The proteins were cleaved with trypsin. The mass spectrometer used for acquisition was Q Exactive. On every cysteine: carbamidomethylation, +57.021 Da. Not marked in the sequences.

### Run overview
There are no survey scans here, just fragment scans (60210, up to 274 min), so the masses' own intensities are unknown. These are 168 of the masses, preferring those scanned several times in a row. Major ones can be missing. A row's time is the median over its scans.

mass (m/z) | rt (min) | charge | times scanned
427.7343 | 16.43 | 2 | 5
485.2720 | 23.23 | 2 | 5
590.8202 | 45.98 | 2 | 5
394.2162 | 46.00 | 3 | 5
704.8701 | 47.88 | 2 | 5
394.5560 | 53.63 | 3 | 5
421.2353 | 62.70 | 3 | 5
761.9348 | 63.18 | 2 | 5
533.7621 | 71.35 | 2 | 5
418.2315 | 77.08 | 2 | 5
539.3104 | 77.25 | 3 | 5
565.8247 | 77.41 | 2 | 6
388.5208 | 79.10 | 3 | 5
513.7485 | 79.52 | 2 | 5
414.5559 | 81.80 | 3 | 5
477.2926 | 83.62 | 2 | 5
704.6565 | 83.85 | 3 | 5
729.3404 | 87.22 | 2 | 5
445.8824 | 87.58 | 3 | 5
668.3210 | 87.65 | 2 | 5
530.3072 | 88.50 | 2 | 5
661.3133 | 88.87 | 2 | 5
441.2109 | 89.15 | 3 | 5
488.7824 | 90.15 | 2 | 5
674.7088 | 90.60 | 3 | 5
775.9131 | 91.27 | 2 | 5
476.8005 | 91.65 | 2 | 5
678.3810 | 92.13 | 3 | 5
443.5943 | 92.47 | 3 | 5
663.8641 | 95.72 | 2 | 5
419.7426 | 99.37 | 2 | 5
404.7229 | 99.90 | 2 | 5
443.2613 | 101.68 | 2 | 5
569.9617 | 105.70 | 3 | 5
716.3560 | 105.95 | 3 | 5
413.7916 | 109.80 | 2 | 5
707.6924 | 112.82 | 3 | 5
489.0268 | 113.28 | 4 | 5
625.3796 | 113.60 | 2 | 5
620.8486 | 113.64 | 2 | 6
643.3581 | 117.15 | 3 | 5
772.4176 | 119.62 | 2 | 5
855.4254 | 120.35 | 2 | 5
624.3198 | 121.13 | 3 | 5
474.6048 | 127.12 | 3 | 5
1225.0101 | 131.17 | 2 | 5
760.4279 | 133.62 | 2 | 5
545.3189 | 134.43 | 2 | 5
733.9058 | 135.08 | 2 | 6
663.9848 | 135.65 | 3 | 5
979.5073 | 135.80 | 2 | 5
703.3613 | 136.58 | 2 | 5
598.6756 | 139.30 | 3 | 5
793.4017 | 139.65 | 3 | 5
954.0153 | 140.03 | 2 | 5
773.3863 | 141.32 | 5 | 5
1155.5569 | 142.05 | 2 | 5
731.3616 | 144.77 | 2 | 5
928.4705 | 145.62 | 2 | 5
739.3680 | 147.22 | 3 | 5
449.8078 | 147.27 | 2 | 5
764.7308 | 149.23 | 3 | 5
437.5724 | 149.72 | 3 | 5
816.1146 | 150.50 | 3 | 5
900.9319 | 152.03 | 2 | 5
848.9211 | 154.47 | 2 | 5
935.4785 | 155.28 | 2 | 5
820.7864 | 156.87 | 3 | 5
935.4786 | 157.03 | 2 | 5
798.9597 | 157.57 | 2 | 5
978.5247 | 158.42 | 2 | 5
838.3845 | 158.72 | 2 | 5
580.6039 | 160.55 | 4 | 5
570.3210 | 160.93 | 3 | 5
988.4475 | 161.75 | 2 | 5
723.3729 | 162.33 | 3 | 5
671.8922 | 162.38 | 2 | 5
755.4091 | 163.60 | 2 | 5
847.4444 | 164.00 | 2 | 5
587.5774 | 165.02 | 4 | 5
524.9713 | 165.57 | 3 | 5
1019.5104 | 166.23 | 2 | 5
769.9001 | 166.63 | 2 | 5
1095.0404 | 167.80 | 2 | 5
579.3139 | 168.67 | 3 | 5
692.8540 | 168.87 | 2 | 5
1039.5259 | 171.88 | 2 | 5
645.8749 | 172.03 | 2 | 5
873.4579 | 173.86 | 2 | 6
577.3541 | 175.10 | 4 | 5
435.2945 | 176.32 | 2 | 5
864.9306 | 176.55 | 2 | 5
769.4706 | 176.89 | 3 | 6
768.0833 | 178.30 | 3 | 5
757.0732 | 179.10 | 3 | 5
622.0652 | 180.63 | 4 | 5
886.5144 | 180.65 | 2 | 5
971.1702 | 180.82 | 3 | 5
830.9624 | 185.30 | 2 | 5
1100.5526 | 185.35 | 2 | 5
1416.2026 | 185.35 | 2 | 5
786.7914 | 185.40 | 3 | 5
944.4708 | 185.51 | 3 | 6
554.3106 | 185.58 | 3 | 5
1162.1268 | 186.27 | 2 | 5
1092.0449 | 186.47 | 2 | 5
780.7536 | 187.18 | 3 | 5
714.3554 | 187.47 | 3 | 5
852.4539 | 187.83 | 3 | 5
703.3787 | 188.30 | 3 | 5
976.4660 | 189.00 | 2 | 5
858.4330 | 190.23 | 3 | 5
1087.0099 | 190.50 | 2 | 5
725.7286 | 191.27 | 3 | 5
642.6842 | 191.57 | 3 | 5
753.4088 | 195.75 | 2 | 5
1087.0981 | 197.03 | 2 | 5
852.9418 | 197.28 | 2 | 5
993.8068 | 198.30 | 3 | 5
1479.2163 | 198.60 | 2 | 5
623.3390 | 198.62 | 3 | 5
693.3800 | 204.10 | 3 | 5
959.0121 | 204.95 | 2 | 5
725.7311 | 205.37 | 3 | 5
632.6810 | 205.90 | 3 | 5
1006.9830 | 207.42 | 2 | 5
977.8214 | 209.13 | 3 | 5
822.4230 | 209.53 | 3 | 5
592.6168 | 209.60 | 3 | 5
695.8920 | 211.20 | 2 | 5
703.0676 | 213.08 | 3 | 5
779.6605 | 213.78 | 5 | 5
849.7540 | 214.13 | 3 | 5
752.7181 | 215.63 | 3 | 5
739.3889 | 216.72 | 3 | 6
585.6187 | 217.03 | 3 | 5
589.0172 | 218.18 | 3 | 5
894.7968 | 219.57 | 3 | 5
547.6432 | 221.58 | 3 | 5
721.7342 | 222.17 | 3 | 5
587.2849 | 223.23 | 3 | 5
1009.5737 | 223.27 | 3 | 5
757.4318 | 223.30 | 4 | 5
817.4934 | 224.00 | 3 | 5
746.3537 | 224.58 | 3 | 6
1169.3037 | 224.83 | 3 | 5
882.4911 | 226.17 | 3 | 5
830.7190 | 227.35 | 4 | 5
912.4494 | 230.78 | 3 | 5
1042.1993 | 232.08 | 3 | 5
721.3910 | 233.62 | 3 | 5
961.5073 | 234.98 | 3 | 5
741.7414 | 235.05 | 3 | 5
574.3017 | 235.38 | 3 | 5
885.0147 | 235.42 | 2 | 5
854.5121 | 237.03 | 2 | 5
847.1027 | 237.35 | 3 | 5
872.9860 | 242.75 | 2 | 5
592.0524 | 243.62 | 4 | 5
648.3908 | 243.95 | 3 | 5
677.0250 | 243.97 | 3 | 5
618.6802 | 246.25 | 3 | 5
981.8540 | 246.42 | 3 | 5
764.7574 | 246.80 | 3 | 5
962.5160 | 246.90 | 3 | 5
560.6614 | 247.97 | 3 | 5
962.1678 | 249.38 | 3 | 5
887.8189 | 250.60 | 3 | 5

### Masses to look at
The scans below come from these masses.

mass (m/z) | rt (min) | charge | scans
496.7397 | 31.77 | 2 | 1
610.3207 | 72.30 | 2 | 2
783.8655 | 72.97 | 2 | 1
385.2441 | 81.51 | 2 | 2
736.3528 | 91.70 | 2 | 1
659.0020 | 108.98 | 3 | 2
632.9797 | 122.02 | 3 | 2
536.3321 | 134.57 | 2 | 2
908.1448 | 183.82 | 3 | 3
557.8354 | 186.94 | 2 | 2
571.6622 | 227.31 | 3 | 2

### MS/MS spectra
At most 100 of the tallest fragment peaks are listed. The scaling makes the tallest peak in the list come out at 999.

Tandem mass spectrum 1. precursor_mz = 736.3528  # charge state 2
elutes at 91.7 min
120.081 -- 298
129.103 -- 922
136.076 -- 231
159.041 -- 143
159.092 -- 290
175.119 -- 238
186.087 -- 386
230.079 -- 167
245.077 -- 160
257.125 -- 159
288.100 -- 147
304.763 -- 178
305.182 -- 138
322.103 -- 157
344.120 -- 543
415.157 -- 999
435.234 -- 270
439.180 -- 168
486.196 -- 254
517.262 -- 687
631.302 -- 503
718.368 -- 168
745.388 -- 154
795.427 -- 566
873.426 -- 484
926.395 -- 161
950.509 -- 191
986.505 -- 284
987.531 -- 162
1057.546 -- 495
Fragment annotation:
305.182 → y(3)
517.262 → y(5)
631.302 → y(6)
873.426 → y(8)
986.505 → y(9)
1057.546 → y(10)
159.041 → b(1)
230.079 → b(2)
344.120 → b(3)
415.157 → b(4)
486.196 → b(5)
129.103 → y(1)-18
186.087 → internal-AN
257.125 → internal-ANA
Candidate: (carb)-DANAALEINPDSAK
Probability: 0.90

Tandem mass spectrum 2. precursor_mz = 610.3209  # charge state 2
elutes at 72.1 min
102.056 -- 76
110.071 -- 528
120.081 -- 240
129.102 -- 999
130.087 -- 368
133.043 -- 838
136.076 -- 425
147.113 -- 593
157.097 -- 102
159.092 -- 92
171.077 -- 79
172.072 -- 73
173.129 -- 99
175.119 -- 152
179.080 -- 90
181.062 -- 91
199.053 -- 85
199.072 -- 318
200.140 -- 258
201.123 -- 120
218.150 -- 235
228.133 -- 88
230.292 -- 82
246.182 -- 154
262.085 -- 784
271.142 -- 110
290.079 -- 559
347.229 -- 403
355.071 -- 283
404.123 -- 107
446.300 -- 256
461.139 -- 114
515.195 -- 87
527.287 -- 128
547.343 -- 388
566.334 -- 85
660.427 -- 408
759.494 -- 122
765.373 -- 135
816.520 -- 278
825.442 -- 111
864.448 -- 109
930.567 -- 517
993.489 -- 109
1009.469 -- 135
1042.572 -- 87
Fragment annotation:
147.113 → y(1)
246.182 → y(2)
347.229 → y(3)
446.300 → y(4)
547.343 → y(5)
660.427 → y(6)
759.494 → y(7)
816.520 → y(8)
930.567 → y(9)
290.079 → b(2)
404.123 → b(3)
461.139 → b(4)
129.102 → y(1)-18
130.087 → y(1)-17
1042.572 → y(10)-17
133.043 → a(1)
262.085 → a(2)
157.097 → internal-GV
172.072 → internal-NG
173.129 → internal-TV-28
201.123 → internal-TV
271.142 → internal-NGV
102.056 → Imm-E
Candidate: CENGVLTVTVK
Probability: 0.99

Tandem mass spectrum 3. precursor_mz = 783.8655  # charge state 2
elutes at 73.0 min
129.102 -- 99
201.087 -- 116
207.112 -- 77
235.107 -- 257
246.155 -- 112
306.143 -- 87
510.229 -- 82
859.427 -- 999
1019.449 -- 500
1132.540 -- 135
Fragment annotation:
246.155 → y(2)
859.427 → y(8)
1019.449 → y(9)
510.229 → y(9)^2
1132.540 → y(10)
235.107 → b(2)
306.143 → b(3)
207.112 → a(2)
201.087 → internal-AE
Candidate: YAAELCPSSVQDAR
Probability: 0.90

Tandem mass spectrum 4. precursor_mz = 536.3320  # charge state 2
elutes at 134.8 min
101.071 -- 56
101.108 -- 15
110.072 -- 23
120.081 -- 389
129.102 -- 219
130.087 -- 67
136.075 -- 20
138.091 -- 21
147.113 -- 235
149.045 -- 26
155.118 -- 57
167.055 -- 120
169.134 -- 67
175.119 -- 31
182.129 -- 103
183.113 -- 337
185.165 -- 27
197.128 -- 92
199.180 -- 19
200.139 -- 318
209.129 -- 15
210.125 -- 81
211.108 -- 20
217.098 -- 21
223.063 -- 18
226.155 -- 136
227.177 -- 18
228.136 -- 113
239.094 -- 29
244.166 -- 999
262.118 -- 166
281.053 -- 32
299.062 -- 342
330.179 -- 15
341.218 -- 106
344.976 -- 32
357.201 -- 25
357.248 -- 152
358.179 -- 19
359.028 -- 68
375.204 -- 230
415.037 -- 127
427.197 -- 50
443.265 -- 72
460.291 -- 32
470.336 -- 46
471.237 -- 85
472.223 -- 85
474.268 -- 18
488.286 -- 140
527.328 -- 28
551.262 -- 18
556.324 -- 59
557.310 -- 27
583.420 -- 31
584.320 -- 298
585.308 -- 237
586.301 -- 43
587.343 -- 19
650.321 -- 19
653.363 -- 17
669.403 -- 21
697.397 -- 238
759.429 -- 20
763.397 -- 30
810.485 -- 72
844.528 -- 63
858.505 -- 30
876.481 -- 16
Fragment annotation:
147.113 → y(1)
244.166 → y(2)
357.248 → y(3)
470.336 → y(4)
583.420 → y(5)
844.528 → y(7)
228.136 → b(2)
375.204 → b(3)
129.102 → y(1)-18
130.087 → y(1)-17
226.155 → y(2)-18
210.125 → b(2)-18
211.108 → b(2)-17
358.179 → b(3)-17
471.237 → b(4)-18
472.223 → b(4)-17
584.320 → b(5)-18
585.308 → b(5)-17
697.397 → b(6)-18
810.485 → b(7)-18
101.071 → a(1)
200.139 → a(2)
527.328 → precursor-18^2
199.180 → internal-LI-28
227.177 → internal-LI
262.118 → internal-FN
341.218 → internal-NLI
488.286 → internal-FNLI
101.108 → Imm-K
120.081 → Imm-F
Candidate: QVFNLIIPK
Probability: 0.99

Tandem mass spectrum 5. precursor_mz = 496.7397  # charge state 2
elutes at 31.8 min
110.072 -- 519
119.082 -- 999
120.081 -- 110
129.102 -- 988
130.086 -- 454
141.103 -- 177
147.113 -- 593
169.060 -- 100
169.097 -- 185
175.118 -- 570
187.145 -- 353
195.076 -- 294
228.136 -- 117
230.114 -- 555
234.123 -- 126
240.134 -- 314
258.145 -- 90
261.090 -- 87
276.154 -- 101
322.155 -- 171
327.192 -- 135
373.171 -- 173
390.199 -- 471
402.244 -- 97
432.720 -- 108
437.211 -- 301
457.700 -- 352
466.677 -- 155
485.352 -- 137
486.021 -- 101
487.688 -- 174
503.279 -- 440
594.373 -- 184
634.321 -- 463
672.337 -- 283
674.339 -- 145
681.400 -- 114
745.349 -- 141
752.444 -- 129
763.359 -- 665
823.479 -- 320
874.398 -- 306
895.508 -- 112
Fragment annotation:
147.113 → y(1)
276.154 → y(2)
390.199 → y(3)
503.279 → y(4)
634.321 → y(5)
763.359 → y(6)
230.114 → b(2)
129.102 → y(1)-18
130.086 → y(1)-17
258.145 → y(2)-18
373.171 → y(3)-17
745.349 → y(6)-18
874.398 → y(7)-17
437.211 → y(7)-18^2
Candidate: TQEMINEK
Probability: 0.99

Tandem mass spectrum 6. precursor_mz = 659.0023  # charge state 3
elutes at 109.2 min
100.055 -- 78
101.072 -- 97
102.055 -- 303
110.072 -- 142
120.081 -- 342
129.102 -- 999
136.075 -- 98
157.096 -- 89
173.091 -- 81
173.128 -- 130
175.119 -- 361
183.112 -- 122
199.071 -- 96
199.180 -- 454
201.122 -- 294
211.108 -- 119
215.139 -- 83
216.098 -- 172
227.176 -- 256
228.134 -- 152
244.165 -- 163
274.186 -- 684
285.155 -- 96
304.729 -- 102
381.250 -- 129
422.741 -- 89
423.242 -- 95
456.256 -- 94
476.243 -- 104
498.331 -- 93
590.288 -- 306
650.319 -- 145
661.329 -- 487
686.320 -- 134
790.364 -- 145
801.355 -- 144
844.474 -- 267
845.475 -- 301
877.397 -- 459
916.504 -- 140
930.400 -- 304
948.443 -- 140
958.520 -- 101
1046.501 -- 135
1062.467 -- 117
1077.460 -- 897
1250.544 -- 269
Fragment annotation:
175.119 → y(1)
274.186 → y(2)
661.329 → y(6)
790.364 → y(7)
877.397 → y(8)
948.443 → y(9)
1062.467 → y(10)
1250.544 → y(12)
227.176 → b(2)
498.331 → b(5)
381.250 → b(4)-18
199.180 → a(2)
285.155 → internal-VQG
101.072 → Imm-Q
102.055 → Imm-E
Candidate: ILTAVVQGMNASEGNSD(me)VR
Probability: 0.20
Runners-up: ILTAVVQGMNASE(me)GNSDVR (prob. 0.15)

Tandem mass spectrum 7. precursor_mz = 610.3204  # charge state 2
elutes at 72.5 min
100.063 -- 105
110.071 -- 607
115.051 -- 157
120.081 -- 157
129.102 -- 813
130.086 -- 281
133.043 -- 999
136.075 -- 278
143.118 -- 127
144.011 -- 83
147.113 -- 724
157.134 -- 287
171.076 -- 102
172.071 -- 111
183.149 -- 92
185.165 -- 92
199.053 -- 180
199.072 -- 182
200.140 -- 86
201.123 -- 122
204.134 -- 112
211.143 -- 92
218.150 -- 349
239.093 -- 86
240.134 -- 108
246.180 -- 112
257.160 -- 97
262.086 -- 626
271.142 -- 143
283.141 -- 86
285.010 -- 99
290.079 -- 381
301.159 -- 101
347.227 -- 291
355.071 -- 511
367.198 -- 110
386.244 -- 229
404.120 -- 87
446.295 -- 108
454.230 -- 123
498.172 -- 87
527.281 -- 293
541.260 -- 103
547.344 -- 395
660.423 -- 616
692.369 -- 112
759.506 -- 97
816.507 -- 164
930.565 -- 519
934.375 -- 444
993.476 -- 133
Same precursor as scan 2 and at about the same time. Shared peaks include scan 2's y(2), y(3), y(4), y(5), y(6), y(7), y(8) and y(9).
Fragment annotation:
147.113 → y(1)
246.180 → y(2)
347.227 → y(3)
446.295 → y(4)
547.344 → y(5)
660.423 → y(6)
759.506 → y(7)
816.507 → y(8)
930.565 → y(9)
290.079 → b(2)
404.120 → b(3)
129.102 → y(1)-18
130.086 → y(1)-17
133.043 → a(1)
262.086 → a(2)
172.071 → internal-NG
201.123 → internal-TV
Candidate: CENGVLTVTVK
Probability: 0.99

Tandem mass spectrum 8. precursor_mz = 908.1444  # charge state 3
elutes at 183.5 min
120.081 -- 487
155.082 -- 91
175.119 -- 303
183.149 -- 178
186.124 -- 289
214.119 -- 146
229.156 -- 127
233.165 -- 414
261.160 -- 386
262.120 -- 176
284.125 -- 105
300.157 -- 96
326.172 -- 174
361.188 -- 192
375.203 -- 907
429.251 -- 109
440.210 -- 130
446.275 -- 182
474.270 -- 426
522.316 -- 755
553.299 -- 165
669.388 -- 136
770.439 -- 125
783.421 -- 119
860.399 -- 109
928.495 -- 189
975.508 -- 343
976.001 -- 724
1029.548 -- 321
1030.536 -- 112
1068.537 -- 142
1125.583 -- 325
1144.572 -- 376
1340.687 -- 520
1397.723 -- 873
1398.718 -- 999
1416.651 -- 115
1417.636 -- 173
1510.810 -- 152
Fragment annotation:
175.119 → y(1)
522.316 → y(4)
669.388 → y(5)
770.439 → y(6)
928.495 → y(8)
1029.548 → y(9)
1144.572 → y(10)
1340.687 → y(12)
1397.723 → y(13)
1510.810 → y(14)
975.508 → y(18)^2
1068.537 → y(20)^2
261.160 → b(2)
375.203 → b(3)
474.270 → b(4)
233.165 → a(2)
446.275 → a(4)
155.082 → internal-GP
186.124 → internal-NV-28
214.119 → internal-NV
262.120 → internal-FN
284.125 → internal-GEP
300.157 → internal-LGE
326.172 → internal-PID
361.188 → internal-FNV
553.299 → internal-PIDNL
120.081 → Imm-F
976.001 → y(18)^2 isotope
1398.718 → y(13) isotope
Candidate: IFNVLGEPIDNLGPVDTSATFPIHR
Probability: 0.99

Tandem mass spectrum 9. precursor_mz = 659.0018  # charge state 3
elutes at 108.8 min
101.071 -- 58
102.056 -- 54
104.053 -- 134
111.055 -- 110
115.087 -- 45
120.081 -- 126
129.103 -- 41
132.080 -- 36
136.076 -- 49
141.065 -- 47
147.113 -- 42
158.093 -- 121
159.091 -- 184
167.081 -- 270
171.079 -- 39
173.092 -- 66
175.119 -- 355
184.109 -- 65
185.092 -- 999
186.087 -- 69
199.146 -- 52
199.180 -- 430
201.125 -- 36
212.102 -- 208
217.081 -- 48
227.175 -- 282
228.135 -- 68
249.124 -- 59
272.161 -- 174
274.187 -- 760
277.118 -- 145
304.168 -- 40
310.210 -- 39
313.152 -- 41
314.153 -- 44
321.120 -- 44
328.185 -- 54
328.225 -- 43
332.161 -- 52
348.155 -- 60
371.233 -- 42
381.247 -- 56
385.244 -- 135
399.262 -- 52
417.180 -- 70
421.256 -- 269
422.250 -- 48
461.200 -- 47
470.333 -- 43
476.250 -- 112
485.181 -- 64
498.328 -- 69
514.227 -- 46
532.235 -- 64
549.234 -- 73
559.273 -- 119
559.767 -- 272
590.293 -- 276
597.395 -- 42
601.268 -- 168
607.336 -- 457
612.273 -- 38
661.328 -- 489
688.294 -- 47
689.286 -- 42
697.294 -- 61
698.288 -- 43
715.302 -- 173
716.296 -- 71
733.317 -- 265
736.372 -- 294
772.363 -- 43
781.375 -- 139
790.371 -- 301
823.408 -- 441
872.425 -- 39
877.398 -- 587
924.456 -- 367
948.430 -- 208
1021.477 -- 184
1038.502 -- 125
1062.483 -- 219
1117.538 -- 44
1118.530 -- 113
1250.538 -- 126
Fragment annotation:
175.119 → y(1)
274.187 → y(2)
661.328 → y(6)
790.371 → y(7)
877.398 → y(8)
948.430 → y(9)
1062.483 → y(10)
1250.538 → y(12)
227.175 → b(2)
328.225 → b(3)
399.262 → b(4)
498.328 → b(5)
597.395 → b(6)
158.093 → y(1)-17
772.363 → y(7)-18
310.210 → b(3)-18
381.247 → b(4)-18
199.180 → a(2)
470.333 → a(5)
272.161 → internal-TAV
385.244 → internal-LTAV
101.071 → Imm-Q
102.056 → Imm-E
104.053 → Imm-M
Candidate: ILTAVVQGMNASEGNSD(me)VR
Probability: 0.20
Runners-up: ILTAVVQGMNASE(me)GNSDVR (prob. 0.10)

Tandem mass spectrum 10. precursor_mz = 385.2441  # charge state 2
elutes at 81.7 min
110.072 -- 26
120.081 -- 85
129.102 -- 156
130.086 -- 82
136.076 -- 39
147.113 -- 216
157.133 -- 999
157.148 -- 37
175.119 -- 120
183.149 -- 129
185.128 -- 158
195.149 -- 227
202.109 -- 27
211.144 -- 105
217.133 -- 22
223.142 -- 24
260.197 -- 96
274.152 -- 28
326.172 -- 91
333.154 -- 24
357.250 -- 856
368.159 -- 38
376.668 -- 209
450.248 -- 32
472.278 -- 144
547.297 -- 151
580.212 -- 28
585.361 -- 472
Fragment annotation:
147.113 → y(1)
260.197 → y(2)
357.250 → y(3)
472.278 → y(4)
585.361 → y(5)
185.128 → b(2)
129.102 → y(1)-18
130.086 → y(1)-17
157.133 → a(2)
183.149 → internal-PL-28
211.144 → internal-PL
326.172 → internal-LDP
Candidate: AILDPLK
Probability: 0.90

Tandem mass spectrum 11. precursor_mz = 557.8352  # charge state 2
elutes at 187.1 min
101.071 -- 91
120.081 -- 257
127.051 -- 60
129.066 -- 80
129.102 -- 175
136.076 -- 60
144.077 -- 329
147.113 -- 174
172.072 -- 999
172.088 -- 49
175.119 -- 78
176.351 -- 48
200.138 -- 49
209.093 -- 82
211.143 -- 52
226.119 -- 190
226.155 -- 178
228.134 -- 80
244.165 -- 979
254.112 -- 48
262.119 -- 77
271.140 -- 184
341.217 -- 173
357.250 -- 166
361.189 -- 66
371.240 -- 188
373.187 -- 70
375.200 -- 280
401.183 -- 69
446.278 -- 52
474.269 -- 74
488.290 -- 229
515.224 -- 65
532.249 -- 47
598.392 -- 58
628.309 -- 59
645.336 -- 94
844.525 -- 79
Relative to scan 4, the neutral mass is about 43.01 Da heavier. Shared peaks include scan 4's y(1), y(2), y(3) and y(7). Moved by the same mass: scan 4's b(2) to 271.140.
Fragment annotation:
147.113 → y(1)
244.165 → y(2)
357.250 → y(3)
844.525 → y(7)
172.072 → b(1)
271.140 → b(2)
532.249 → b(4)
645.336 → b(5)
129.102 → y(1)-18
226.155 → y(2)-18
254.112 → b(2)-17
401.183 → b(3)-17
515.224 → b(4)-17
628.309 → b(5)-17
144.077 → a(1)
200.138 → internal-NL-28
211.143 → internal-IP
228.134 → internal-NL
262.119 → internal-FN
341.217 → internal-NLI
361.189 → internal-VFN
375.200 → internal-FNL
474.269 → internal-VFNL
488.290 → internal-FNLI
101.071 → Imm-Q
120.081 → Imm-F
Candidate: (carb)-QVFNLIIPK
Probability: 0.85

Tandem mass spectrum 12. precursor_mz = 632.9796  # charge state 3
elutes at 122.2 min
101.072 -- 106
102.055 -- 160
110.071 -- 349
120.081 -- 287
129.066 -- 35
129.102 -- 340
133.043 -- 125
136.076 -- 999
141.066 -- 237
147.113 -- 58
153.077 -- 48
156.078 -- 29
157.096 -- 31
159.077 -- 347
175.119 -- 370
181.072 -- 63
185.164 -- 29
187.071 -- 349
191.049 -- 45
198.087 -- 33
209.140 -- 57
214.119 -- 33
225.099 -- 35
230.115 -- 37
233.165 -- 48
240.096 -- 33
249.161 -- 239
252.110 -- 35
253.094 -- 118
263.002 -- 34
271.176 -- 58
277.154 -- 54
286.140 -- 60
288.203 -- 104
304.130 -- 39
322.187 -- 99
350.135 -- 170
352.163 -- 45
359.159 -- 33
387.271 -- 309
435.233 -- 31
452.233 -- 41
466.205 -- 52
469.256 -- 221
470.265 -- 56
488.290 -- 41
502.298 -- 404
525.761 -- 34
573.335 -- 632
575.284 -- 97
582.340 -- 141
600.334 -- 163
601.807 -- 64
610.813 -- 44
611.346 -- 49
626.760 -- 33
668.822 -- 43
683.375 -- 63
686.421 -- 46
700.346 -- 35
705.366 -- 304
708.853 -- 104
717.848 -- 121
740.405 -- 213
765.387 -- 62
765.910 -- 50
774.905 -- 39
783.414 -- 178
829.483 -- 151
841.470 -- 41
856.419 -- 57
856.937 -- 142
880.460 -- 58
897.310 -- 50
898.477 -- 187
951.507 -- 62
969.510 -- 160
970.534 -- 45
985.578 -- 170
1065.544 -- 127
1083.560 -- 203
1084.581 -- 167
Fragment annotation: -
Candidate: none found

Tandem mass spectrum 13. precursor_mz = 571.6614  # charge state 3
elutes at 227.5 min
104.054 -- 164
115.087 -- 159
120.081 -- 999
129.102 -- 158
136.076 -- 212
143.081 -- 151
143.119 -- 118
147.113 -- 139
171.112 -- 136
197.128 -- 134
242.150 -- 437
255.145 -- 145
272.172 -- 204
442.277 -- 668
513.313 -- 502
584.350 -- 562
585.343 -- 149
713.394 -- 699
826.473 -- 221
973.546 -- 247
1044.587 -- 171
Fragment annotation: -
Candidate: no peptide assigned

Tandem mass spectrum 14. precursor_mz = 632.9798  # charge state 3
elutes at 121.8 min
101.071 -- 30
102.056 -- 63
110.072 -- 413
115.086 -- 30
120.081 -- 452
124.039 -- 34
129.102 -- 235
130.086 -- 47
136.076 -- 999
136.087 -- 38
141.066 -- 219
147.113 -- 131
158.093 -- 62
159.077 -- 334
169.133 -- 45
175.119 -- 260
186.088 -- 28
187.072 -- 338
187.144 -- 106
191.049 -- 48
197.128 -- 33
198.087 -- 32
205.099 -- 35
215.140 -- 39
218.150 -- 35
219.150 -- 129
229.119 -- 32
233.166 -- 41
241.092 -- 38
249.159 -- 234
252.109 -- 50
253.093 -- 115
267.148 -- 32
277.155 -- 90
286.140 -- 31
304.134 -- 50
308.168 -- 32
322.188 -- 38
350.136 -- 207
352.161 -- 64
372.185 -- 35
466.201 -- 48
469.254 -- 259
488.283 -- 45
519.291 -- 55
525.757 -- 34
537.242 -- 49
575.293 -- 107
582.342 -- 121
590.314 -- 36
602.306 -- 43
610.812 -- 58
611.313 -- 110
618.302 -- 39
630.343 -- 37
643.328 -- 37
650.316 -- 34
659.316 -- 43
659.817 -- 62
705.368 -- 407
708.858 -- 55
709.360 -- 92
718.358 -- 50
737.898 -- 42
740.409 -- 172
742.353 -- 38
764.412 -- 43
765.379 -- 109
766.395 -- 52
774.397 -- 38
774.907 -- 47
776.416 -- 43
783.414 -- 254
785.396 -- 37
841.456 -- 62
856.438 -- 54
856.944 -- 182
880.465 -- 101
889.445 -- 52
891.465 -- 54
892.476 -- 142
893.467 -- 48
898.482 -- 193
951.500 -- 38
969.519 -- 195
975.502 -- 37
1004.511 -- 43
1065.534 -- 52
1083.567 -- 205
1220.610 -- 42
Fragment annotation: -
Candidate: none found

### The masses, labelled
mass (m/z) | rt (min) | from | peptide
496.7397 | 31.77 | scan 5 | TQEMINEK
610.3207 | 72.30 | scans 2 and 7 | CENGVLTVTVK
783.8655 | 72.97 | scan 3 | YAAELCPSSVQDAR
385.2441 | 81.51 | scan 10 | AILDPLK
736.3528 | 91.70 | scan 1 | (carb)-DANAALEINPDSAK
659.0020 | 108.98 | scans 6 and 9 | ILTAVVQGMNASEGNSD(me)VR (only a guess)
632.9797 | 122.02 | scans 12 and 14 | not assigned
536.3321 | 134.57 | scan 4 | QVFNLIIPK
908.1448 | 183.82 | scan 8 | IFNVLGEPIDNLGPVDTSATFPIHR
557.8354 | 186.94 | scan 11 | (carb)-QVFNLIIPK
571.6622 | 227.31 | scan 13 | not assigned